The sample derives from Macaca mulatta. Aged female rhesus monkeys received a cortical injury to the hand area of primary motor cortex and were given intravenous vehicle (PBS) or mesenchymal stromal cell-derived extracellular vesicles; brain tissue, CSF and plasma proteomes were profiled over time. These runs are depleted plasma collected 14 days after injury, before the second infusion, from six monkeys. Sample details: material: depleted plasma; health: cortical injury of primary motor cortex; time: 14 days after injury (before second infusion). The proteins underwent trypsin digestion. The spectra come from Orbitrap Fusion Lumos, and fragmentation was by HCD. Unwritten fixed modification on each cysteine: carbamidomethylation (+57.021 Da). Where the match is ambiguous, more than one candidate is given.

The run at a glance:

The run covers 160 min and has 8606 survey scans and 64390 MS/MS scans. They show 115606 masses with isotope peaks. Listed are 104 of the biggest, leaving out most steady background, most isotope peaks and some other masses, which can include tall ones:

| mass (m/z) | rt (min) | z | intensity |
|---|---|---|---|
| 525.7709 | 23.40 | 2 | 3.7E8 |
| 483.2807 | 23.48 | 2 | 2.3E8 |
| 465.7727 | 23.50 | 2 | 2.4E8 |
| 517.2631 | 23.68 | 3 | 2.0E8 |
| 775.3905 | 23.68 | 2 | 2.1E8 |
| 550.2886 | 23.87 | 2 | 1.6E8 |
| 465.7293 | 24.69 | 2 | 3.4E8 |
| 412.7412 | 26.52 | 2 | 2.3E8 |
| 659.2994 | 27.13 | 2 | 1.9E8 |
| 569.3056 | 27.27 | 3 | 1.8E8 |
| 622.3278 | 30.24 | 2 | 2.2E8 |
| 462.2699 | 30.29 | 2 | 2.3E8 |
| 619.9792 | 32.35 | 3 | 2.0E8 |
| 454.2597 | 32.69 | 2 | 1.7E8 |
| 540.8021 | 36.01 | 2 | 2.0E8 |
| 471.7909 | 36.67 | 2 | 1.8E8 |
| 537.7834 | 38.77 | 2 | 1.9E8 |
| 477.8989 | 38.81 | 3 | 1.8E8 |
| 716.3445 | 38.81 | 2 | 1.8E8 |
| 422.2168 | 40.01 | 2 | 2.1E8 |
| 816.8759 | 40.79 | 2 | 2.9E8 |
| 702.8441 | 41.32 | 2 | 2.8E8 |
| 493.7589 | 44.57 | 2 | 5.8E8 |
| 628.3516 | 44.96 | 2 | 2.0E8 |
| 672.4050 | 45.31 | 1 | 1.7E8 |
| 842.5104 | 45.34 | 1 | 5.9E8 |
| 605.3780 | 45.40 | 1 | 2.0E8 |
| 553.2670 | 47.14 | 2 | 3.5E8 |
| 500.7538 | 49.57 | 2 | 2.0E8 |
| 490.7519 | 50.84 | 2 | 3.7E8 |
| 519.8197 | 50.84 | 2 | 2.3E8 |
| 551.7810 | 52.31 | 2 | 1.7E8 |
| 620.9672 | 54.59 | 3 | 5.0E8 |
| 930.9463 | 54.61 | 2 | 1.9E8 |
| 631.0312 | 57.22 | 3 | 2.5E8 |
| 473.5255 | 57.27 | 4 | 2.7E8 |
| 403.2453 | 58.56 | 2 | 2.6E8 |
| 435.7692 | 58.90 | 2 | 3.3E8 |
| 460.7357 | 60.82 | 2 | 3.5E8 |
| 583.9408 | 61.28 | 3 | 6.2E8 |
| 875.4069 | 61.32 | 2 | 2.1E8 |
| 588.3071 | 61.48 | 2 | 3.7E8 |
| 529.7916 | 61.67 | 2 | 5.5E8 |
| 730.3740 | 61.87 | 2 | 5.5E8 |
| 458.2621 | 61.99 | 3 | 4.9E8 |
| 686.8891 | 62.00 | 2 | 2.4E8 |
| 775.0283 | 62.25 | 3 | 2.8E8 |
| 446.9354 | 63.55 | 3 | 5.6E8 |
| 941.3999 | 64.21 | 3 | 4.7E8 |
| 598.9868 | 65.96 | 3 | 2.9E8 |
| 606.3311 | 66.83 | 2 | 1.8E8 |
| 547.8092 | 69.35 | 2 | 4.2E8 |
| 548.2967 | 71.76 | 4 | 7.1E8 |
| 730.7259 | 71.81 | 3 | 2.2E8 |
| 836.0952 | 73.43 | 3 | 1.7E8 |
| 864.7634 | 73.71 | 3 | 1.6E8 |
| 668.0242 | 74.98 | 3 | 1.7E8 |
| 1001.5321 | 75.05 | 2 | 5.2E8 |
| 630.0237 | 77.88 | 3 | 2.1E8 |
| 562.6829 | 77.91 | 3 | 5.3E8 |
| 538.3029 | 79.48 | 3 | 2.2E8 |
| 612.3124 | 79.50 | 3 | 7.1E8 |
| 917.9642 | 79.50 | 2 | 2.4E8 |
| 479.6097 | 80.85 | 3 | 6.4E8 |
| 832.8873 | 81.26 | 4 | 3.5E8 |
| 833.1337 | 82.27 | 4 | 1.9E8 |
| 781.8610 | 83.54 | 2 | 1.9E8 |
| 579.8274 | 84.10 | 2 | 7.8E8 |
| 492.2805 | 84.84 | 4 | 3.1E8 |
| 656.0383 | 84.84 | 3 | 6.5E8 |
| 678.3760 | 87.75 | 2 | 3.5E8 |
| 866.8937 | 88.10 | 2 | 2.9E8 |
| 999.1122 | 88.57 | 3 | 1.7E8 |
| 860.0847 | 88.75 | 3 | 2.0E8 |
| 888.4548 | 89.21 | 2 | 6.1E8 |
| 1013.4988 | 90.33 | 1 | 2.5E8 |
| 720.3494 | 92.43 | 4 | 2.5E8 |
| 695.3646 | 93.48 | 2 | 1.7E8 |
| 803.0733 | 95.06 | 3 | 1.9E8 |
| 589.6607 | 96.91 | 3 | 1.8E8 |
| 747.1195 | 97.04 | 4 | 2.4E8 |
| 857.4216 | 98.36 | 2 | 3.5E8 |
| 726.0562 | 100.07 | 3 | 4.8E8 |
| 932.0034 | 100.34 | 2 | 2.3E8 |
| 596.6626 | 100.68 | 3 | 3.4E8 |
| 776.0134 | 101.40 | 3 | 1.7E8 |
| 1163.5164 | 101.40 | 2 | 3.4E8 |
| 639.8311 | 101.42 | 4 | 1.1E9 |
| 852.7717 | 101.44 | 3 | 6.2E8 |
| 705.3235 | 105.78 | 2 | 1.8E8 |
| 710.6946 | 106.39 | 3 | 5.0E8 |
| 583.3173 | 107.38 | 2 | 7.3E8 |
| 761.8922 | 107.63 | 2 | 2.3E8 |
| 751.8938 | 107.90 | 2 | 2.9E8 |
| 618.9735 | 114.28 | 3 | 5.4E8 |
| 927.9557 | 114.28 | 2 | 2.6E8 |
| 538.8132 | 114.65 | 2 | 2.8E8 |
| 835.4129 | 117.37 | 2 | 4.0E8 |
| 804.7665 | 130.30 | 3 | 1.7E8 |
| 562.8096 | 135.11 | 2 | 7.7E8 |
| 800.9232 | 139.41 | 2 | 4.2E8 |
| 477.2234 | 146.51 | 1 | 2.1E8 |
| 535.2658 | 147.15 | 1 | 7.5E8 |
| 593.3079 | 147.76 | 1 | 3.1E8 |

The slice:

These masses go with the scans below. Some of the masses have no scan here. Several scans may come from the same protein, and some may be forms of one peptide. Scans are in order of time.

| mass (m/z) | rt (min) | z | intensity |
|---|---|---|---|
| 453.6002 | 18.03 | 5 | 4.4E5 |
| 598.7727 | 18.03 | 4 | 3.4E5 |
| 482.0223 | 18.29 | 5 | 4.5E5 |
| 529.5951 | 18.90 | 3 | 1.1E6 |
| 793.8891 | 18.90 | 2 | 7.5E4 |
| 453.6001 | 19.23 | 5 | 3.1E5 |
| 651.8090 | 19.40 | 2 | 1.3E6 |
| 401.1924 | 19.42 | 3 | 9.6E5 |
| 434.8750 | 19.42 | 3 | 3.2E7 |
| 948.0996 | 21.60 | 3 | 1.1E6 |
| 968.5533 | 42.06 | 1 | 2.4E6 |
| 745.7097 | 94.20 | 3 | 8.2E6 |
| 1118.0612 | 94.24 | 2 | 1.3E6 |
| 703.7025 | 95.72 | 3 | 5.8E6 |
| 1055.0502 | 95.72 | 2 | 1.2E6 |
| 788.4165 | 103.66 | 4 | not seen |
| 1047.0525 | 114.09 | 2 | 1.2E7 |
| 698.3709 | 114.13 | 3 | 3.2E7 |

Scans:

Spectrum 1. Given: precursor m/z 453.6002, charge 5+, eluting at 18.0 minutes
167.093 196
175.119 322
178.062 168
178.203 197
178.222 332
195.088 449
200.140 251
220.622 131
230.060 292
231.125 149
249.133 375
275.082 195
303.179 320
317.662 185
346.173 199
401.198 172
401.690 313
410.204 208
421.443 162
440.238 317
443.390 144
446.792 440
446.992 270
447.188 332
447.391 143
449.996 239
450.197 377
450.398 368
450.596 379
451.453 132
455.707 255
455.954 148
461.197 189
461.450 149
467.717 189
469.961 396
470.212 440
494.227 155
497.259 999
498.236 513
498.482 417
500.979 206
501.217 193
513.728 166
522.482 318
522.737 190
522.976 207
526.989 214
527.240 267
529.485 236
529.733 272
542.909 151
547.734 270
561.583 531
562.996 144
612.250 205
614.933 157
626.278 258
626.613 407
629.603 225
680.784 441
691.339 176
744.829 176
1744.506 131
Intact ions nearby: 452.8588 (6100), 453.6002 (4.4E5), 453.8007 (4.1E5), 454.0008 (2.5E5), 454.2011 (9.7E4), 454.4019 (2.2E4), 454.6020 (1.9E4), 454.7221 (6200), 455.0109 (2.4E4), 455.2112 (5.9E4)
Annotation:
m/z 175.119: y1
m/z 220.622: y3 2+
m/z 249.133: y4 2+
m/z 275.082: b2
m/z 303.179: y2
m/z 317.662: y5 2+
m/z 346.173: y6 2+
m/z 401.690: y7-NH3 2+
m/z 410.204: y7 2+
m/z 440.238: y3
m/z 449.996: precursor-H2O 5+
m/z 450.197: precursor-NH3 5+
m/z 450.398: precursor-NH3 5+ M+1
m/z 450.596: precursor-NH3 5+ M+2
m/z 467.717: y8 2+
m/z 497.259: y4
m/z 547.734: y9 2+
m/z 561.583: y14 3+
m/z 612.250: y10 2+
m/z 626.278: y16 3+
m/z 626.613: y16 3+ M+1
m/z 680.784: y11 2+
m/z 691.339: y6
m/z 744.829: y12 2+
Candidate: CNLGHGHKHECDQGHGHQR 99%

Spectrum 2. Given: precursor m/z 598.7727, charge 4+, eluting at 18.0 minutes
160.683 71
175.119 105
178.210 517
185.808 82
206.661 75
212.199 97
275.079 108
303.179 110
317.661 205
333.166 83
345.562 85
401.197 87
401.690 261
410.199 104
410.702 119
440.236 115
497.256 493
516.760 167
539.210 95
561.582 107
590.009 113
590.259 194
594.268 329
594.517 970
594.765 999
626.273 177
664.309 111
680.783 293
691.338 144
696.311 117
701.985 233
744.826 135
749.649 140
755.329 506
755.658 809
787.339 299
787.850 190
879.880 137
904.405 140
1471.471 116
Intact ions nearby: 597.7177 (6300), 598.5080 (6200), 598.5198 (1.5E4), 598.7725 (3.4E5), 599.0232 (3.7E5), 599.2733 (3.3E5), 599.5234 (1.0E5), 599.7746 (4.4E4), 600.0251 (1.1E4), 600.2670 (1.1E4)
Compared with scan 1, the neutral mass is about 128.10 Da heavier. The peaks in common include that scan's y4, y5 2+, y6, y7 2+, y11 2+, y12 2+, y14 3+ and y16 3+.
Annotation:
m/z 175.119: y1
m/z 275.079: int. CN
m/z 303.179: y2
m/z 317.661: y5 2+
m/z 401.690: y7-NH3 2+
m/z 410.199: y7 2+
m/z 440.236: y3
m/z 497.256: y4
m/z 516.760: b9 2+
m/z 539.210: y9-NH3 2+
m/z 561.582: y14 3+
m/z 594.268: precursor-H2O 4+
m/z 594.517: precursor-NH3 4+
m/z 594.765: precursor-NH3 4+ M+1
m/z 626.273: y16 3+
m/z 680.783: y11 2+
m/z 691.338: y6
m/z 701.985: y18 3+
m/z 744.826: y12 2+
m/z 755.329: y19 3+
m/z 755.658: y19 3+ M+1
m/z 787.339: b13 2+
m/z 879.880: b15 2+
m/z 904.405: b8
Candidate: KCNLGHGHKHECDQGHGHQR 99%

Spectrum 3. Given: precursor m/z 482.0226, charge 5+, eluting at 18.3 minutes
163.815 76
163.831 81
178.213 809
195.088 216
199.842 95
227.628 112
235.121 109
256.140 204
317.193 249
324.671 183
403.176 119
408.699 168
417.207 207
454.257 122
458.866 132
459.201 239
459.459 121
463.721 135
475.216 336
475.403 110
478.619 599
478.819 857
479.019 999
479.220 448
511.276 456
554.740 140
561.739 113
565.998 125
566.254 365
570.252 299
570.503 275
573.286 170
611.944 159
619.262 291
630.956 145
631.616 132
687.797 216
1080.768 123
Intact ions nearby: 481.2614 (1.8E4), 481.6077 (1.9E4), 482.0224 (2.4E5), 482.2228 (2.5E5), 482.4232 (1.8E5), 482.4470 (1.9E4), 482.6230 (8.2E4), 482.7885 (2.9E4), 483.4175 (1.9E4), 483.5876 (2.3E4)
Against scan 2, this peptide measures about 14.01 Da heavier. Moved by the same mass, divided by the ion's charge: scan 2's y2 to 317.193, y3 to 454.257, y4 to 511.276, y5 2+ to 324.671, y7 2+ to 417.207.
Annotation:
m/z 195.088: int. GH
m/z 227.628: y3 2+
m/z 256.140: y4 2+
m/z 317.193: y2
m/z 324.671: y5 2+
m/z 403.176: b3
m/z 408.699: y7-NH3 2+
m/z 417.207: y7 2+
m/z 454.257: y3
m/z 458.866: y11 3+
m/z 478.619: precursor-NH3 5+
m/z 478.819: precursor-NH3 5+ M+1
m/z 479.019: precursor-NH3 5+ M+2
m/z 479.220: precursor-NH3 5+ M+3
m/z 511.276: y4
m/z 554.740: y9 2+
m/z 566.254: y14 3+
m/z 573.286: b5
m/z 611.944: y15 3+
m/z 619.262: y10 2+
m/z 630.956: y16 3+
m/z 687.797: y11 2+
Candidate: KCNLGHGHKHECDQGHGHQR[Methyl] 85%

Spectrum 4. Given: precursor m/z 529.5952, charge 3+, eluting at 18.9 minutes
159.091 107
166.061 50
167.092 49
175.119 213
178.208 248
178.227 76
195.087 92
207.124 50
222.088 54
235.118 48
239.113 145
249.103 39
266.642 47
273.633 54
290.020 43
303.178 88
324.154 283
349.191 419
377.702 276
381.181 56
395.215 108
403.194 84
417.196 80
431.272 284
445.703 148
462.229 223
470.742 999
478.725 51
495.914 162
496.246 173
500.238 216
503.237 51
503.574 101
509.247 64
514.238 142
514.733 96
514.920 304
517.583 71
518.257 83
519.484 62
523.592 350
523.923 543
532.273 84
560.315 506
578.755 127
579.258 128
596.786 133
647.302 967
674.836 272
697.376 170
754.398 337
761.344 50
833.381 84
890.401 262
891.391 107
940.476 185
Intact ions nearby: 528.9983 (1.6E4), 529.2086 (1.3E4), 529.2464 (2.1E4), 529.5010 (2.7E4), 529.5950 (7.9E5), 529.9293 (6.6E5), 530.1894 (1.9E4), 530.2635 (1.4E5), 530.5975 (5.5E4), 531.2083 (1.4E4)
Annotation:
m/z 159.091: Imm-W
m/z 167.092: int. GH-CO
m/z 175.119: y1
m/z 195.087: int. GH
m/z 239.113: b2
m/z 266.642: b4 2+
m/z 303.178: y2
m/z 324.154: b5 2+
m/z 349.191: y5 2+
m/z 377.702: y6 2+
m/z 395.215: b3
m/z 417.196: b6 2+
m/z 431.272: y3
m/z 445.703: b7 2+
m/z 462.229: y7-NH3 2+
m/z 470.742: y7 2+
m/z 495.914: y11 3+
m/z 496.246: y11 3+ M+1
m/z 514.238: b8 2+
m/z 523.592: precursor-H2O 3+
m/z 523.923: precursor-NH3 3+
m/z 532.273: b4
m/z 560.315: y4
m/z 578.755: b9 2+
m/z 579.258: b9 2+ M+1
m/z 596.786: y9 2+
m/z 647.302: b5
m/z 674.836: y10 2+
m/z 697.376: y5
m/z 754.398: y6
m/z 833.381: b6
m/z 890.401: b7
m/z 940.476: y7
Candidate: THRHDWGHEKQR 99%

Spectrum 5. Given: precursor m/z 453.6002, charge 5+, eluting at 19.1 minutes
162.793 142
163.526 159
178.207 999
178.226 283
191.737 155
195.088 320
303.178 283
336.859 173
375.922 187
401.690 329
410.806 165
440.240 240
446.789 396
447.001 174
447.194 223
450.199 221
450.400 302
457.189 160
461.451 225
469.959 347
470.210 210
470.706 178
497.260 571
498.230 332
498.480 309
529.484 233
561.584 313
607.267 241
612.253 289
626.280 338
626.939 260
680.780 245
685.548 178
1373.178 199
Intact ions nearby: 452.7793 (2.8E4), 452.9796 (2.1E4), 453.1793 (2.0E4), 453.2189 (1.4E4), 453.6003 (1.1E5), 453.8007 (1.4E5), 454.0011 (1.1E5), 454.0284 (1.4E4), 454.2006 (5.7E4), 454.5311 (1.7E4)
Same precursor as scan 1. Shared peaks include that scan's y2, y3, y4, y10 2+, y11 2+, y14 3+ and y16 3+.
Annotation:
m/z 303.178: y2
m/z 401.690: y7-NH3 2+
m/z 440.240: y3
m/z 450.199: precursor-NH3 5+
m/z 450.400: precursor-NH3 5+ M+1
m/z 497.260: y4
m/z 561.584: y14 3+
m/z 607.267: y15 3+
m/z 612.253: y10 2+
m/z 626.280: y16 3+
m/z 680.780: y11 2+
Candidate: CNLGHGHKHECDQGHGHQR 90%

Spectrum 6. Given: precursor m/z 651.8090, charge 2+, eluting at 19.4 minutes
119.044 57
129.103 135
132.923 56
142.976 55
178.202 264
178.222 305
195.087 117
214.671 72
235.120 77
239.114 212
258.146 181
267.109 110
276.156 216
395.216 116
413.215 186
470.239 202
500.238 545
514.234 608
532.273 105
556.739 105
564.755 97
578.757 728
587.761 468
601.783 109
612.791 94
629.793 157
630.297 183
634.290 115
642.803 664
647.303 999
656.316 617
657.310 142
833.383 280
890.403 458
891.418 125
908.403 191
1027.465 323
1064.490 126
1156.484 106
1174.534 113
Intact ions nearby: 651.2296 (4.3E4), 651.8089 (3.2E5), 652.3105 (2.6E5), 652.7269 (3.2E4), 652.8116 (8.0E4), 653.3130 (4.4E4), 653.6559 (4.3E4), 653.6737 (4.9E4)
Against scan 4, the neutral mass is about 284.16 Da lighter. The peaks in common include scan 4's b2, b3, b4, b5, b6, b7, b8 2+ and b9 2+. Moved by the same mass: that scan's y4 to 276.156 (y2 here), y5 to 413.215 (y3 here), y6 to 470.239 (y4 here), y7 to 656.316 (y5 here).
Annotation:
m/z 129.103: y1-H2O
m/z 195.087: int. GH
m/z 239.114: b2
m/z 258.146: y2-H2O
m/z 267.109: int. HE
m/z 276.156: y2
m/z 395.216: b3
m/z 413.215: y3
m/z 470.239: y4
m/z 514.234: b8 2+
m/z 532.273: b4
m/z 578.757: b9 2+
m/z 642.803: precursor-H2O 2+
m/z 647.303: b5
m/z 656.316: y5
m/z 833.383: b6
m/z 890.403: b7
m/z 908.403: y7
m/z 1027.465: b8
Candidate: THRHDWGHEK 99%

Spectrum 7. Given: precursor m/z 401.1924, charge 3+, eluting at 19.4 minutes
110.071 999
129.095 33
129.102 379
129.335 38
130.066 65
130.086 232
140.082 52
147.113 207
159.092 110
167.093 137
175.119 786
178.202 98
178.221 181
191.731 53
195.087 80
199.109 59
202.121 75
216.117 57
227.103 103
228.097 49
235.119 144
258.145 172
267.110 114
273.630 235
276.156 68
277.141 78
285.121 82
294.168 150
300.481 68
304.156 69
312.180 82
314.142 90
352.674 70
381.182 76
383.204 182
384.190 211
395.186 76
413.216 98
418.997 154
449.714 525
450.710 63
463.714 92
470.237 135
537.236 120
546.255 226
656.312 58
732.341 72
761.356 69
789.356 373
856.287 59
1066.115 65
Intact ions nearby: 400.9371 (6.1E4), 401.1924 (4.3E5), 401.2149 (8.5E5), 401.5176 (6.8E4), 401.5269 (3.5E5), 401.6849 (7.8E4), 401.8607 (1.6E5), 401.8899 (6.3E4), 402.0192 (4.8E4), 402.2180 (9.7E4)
Relative to scan 6, the neutral mass is about 101.05 Da lighter. The two peak together, so the shorter may have broken off the longer in the ion source. Shared peaks include scan 6's y2, y3, y4 and y5. Moved by the same mass, divided by the ion's charge: that scan's b3 to 294.168 (b2 here), b5 to 546.255 (b4 here), b6 to 732.341 (b5 here), b7 to 789.356 (b6 here), b8 2+ to 463.714 (b7 2+ here).
Annotation:
m/z 110.071: Imm-H
m/z 129.102: y1-H2O
m/z 130.066: y2-NH3 2+
m/z 130.086: y1-NH3
m/z 147.113: y1
m/z 159.092: Imm-W
m/z 167.093: int. GH-CO
m/z 195.087: int. GH
m/z 216.117: b3 2+
m/z 258.145: y2-H2O
m/z 267.110: int. HE
m/z 273.630: b4 2+
m/z 276.156: y2
m/z 277.141: b2-NH3
m/z 294.168: b2
m/z 395.186: b6 2+
m/z 413.216: y3
m/z 463.714: b7 2+
m/z 470.237: y4
m/z 546.255: b4
m/z 656.312: y5
m/z 732.341: b5
m/z 761.356: a6
m/z 789.356: b6
Candidate: HRHDWGHEK 99%

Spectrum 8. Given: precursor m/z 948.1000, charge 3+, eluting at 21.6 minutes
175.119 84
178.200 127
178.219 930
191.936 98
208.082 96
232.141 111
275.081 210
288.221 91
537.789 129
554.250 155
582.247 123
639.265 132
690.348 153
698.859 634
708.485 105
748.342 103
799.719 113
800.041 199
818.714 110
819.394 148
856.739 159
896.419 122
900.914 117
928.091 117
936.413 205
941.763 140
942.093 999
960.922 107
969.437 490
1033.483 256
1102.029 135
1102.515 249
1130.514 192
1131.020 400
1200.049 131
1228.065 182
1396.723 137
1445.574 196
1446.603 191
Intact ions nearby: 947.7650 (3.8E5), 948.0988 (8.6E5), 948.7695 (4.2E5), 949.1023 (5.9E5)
Annotation:
m/z 175.119: y1
m/z 232.141: y2
m/z 275.081: b2
m/z 537.789: y10 2+
m/z 554.250: a5
m/z 582.247: b5
m/z 639.265: b6
m/z 690.348: y13-NH3 2+
m/z 698.859: y13 2+
m/z 818.714: y22 3+
m/z 900.914: y16 2+
m/z 941.763: precursor-H2O 3+
m/z 942.093: precursor-NH3 3+
m/z 960.922: y17-NH3 2+
m/z 969.437: y17 2+
m/z 1033.483: y18 2+
m/z 1102.029: y19 2+
m/z 1130.514: y20 2+
m/z 1131.020: y20 2+ M+1
m/z 1396.723: y13
m/z 1445.574: b12
Candidate: CNLGHGHKHECDQGHGHQRGHGLGR at M+1 90%

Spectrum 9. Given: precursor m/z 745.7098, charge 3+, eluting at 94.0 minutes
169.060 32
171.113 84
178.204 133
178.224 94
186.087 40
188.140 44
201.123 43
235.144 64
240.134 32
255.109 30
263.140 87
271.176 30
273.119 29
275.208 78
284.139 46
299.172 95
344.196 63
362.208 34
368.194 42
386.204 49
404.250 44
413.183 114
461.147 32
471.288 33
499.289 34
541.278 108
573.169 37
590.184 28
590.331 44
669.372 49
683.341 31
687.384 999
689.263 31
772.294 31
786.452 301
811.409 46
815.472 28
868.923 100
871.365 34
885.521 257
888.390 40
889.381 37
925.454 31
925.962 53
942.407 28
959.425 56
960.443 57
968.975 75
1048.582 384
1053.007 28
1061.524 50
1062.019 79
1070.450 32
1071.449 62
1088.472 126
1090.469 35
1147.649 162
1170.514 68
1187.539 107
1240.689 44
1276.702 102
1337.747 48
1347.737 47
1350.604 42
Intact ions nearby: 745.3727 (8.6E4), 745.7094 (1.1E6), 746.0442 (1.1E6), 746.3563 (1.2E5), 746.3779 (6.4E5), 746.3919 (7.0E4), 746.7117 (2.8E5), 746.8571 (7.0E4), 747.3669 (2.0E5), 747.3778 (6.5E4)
Annotation:
m/z 171.113: b2
m/z 186.087: int. GQ
m/z 201.123: int. SL
m/z 235.144: int. VY-CO
m/z 255.109: int. GQS-H2O
m/z 263.140: int. VY
m/z 271.176: a3
m/z 273.119: int. GQS
m/z 275.208: y2
m/z 284.139: int. PW
m/z 299.172: b3
m/z 344.196: y5 2+
m/z 362.208: int. VYV
m/z 368.194: b4-H2O
m/z 386.204: b4
m/z 404.250: y3
m/z 413.183: int. PWE
m/z 461.147: int. DCNA
m/z 499.289: b5
m/z 541.278: int. PWEK
m/z 590.331: y4
m/z 669.372: y5-H2O
m/z 687.384: y5
m/z 786.452: y6
m/z 811.409: y13 2+
m/z 868.923: y14 2+
m/z 871.365: b8-NH3
m/z 885.521: y7
m/z 888.390: b8
m/z 925.454: y15 2+
m/z 925.962: y15 2+ M+1
m/z 942.407: b9-NH3
m/z 959.425: b9
m/z 968.975: y16 2+
m/z 1048.582: y8
m/z 1053.007: y18-NH3 2+
m/z 1061.524: y18 2+
m/z 1062.019: y18 2+ M+1
m/z 1070.450: b10-H2O
m/z 1071.449: b10-NH3
m/z 1088.472: b10
m/z 1147.649: y9
m/z 1170.514: b11-NH3
m/z 1187.539: b11
m/z 1276.702: y10
m/z 1347.737: y11
m/z 1350.604: b12
Candidate: LGQSLDCNAEVYVVPWEKK 99%

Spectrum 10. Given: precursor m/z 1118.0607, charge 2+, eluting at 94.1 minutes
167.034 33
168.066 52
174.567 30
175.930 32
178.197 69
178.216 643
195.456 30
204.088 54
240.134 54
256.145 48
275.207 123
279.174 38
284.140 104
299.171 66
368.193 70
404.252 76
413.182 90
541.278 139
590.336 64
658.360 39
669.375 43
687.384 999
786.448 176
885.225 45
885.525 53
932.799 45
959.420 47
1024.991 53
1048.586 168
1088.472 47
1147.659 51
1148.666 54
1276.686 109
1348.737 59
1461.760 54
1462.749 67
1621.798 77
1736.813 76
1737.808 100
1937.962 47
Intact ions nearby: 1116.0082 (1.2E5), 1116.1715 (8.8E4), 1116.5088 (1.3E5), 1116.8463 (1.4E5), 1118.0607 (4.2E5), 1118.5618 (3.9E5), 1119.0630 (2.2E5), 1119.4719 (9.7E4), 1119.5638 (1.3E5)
The same neutral mass as scan 9, at another charge and at about the same time. Shared peaks include that scan's y3, y4, y5, y6, y7, y8, y9 and y10.
Annotation:
m/z 256.145: int. PW-CO
m/z 275.207: y2
m/z 284.140: int. PW
m/z 299.171: b3
m/z 368.193: b4-H2O
m/z 404.252: y3
m/z 413.182: int. PWE
m/z 541.278: int. PWEK
m/z 590.336: y4
m/z 669.375: y5-H2O
m/z 687.384: y5
m/z 786.448: y6
m/z 885.525: y7
m/z 959.420: b9
m/z 1048.586: y8
m/z 1088.472: b10
m/z 1147.659: y9
m/z 1148.666: y9 M+1
m/z 1276.686: y10
m/z 1461.760: y12
m/z 1621.798: y13
m/z 1736.813: y14
m/z 1737.808: y14 M+1
Candidate: LGQSLDCNAEVYVVPWEKK 99%

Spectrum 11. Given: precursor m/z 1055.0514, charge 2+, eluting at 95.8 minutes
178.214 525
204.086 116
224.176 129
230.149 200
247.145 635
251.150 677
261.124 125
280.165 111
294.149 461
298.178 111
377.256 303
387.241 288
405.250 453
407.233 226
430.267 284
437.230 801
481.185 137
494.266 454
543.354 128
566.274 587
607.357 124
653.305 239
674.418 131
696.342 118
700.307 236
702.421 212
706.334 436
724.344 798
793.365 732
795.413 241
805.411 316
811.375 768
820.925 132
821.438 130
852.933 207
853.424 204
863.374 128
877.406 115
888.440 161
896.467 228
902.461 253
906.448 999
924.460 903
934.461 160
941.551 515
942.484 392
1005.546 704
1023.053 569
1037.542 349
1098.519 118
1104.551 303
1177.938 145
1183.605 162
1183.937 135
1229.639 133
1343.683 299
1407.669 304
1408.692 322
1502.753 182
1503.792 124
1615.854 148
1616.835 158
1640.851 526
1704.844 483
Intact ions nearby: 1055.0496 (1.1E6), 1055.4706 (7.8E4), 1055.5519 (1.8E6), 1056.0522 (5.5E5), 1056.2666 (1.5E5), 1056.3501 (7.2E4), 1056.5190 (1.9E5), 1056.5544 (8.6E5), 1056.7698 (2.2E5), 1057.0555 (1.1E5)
Annotation:
m/z 224.176: b2-H2O
m/z 230.149: y2-CH4SO
m/z 280.165: int. PTV-H2O
m/z 294.149: y2
m/z 298.178: int. PTV
m/z 377.256: a3
m/z 387.241: b3-H2O
m/z 405.250: b3
m/z 407.233: y3
m/z 430.267: y4-CH4SO
m/z 494.266: y4
m/z 543.354: y5-CH4SO
m/z 607.357: y5
m/z 700.307: int. PTVNCQ
m/z 702.421: b6
m/z 795.413: y7
m/z 852.933: y15 2+
m/z 902.461: y16-CH4SO 2+
m/z 934.461: y16 2+
m/z 941.551: y9-CH4SO
m/z 1005.546: y9
m/z 1023.053: precursor-CH4SO 2+
m/z 1104.551: b9
m/z 1183.605: b10-H2O
m/z 1229.639: y11-CH4SO
m/z 1343.683: y12-CH4SO
m/z 1407.669: y12
m/z 1502.753: b13
m/z 1615.854: b14
m/z 1640.851: y15-CH4SO
m/z 1704.844: y15
Candidate: KIYPTVNCQPLGMISLM[Oxidation]K 99%

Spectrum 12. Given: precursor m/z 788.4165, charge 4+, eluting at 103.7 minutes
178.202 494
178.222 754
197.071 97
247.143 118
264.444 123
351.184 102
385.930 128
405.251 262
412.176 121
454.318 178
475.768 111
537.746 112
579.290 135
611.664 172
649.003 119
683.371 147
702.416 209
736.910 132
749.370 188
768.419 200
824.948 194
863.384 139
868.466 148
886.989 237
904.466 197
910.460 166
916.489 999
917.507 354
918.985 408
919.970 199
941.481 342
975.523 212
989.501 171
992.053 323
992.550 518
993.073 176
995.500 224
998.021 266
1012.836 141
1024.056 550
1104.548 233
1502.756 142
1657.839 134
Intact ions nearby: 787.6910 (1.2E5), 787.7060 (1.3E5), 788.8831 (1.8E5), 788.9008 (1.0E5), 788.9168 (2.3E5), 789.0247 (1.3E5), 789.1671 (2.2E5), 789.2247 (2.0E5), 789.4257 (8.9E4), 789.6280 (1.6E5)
Compared with scan 11, this peptide measures about 1041.55 Da heavier. Recurring here: scan 11's b3, b6, b9 and b13.
Annotation:
m/z 405.251: b3
m/z 702.416: b6
m/z 768.419: y13 2+
m/z 824.948: y14 2+
m/z 886.989: y16-CH4SO 2+
m/z 904.466: y8
m/z 910.460: y16-NH3 2+
m/z 918.985: y16 2+
m/z 975.523: y17 2+
m/z 992.053: y18-CH4SO 2+
m/z 992.550: y18-CH4SO 2+ M+1
m/z 1024.056: y18 2+
m/z 1104.548: b9
m/z 1502.756: b13
Candidate: KIYPTVNCQPLGMISLM[Oxidation]KRPPGFSPFR 90%

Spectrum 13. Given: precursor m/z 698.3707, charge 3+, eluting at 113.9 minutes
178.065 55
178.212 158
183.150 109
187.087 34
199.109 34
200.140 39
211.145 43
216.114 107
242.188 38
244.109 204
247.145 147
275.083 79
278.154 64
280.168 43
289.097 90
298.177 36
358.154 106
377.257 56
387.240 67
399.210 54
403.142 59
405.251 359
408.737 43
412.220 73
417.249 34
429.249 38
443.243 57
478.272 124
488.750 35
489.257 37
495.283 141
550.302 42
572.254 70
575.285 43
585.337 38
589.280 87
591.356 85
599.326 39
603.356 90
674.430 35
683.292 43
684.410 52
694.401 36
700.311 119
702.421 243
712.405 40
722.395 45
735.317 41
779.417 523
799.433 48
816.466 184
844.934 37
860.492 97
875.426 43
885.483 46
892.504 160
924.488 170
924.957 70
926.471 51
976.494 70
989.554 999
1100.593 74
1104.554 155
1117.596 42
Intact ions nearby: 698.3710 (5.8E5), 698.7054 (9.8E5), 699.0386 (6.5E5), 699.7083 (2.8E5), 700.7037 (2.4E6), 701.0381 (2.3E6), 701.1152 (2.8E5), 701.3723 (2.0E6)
Against scan 11, this peptide measures about 16.00 Da lighter. Recurring here: scan 11's b3, b6 and b9. Moved by the same mass: that scan's y2 to 278.154, y4 to 478.272, y5 to 591.356, y7 to 779.417, y9 to 989.554.
Annotation:
m/z 183.150: int. PL-CO
m/z 199.109: int. PT
m/z 211.145: int. PL
m/z 242.188: b2
m/z 275.083: int. NC
m/z 278.154: y2
m/z 280.168: int. PTV-H2O
m/z 289.097: int. CQ
m/z 298.177: int. PTV
m/z 377.257: a3
m/z 387.240: b3-H2O
m/z 399.210: int. PLGM
m/z 403.142: int. NCQ
m/z 405.251: b3
m/z 408.737: b7 2+
m/z 412.220: int. PTVN
m/z 478.272: y4
m/z 488.750: b8 2+
m/z 495.283: y9 2+
m/z 550.302: y10-H2O 2+
m/z 572.254: int. PTVNC
m/z 585.337: b5-H2O
m/z 591.356: y5
m/z 599.326: int. PLGMIS
m/z 603.356: b5
m/z 674.430: a6
m/z 684.410: b6-H2O
m/z 700.311: int. PTVNCQ
m/z 702.421: b6
m/z 722.395: y6
m/z 779.417: y7
m/z 799.433: b7-NH3
m/z 816.466: b7
m/z 844.934: y15 2+
m/z 892.504: y8
m/z 926.471: y16 2+
m/z 976.494: b8
m/z 989.554: y9
m/z 1100.593: y10-NH3
m/z 1104.554: b9
Candidate: KIYPTVNCQPLGMISLMK 99%

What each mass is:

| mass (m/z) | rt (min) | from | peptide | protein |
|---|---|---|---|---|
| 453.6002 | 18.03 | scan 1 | CNLGHGHKHECDQGHGHQR | KNG1 |
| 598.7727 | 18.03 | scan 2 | KCNLGHGHKHECDQGHGHQR | KNG1 |
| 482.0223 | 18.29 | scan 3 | KCNLGHGHKHECDQGHGHQR[Methyl] | KNG1 |
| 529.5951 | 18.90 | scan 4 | THRHDWGHEKQR | KNG1 |
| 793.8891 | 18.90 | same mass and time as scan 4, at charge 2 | THRHDWGHEKQR | KNG1 |
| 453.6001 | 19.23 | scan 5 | CNLGHGHKHECDQGHGHQR | KNG1 |
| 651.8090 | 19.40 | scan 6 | THRHDWGHEK | KNG1 |
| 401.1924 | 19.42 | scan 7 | HRHDWGHEK | KNG1 |
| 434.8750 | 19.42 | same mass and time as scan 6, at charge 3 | THRHDWGHEK | KNG1 |
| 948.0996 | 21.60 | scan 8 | CNLGHGHKHECDQGHGHQRGHGLGR at M+1 | KNG1 |
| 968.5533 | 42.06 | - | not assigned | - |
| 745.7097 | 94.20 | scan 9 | LGQSLDCNAEVYVVPWEKK | KNG1 |
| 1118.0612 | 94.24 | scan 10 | LGQSLDCNAEVYVVPWEKK | KNG1 |
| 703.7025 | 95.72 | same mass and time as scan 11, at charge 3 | KIYPTVNCQPLGMISLM[Oxidation]K | KNG1 |
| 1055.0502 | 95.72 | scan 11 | KIYPTVNCQPLGMISLM[Oxidation]K | KNG1 |
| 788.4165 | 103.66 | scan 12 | KIYPTVNCQPLGMISLM[Oxidation]KRPPGFSPFR | KNG1 |
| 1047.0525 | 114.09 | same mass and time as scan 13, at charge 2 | KIYPTVNCQPLGMISLMK | KNG1 |
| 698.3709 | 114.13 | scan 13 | KIYPTVNCQPLGMISLMK | KNG1 |

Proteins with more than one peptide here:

- Scans 1, 2, 3, 4, 5, 6, 7, 8, 9, 10, 11, 12 and 13: 9 peptides of Cystatin kininogen-type domain-containing protein (KNG1, G7MK69). These scans cover residues 345-389 and 426-463 of its 644 residues.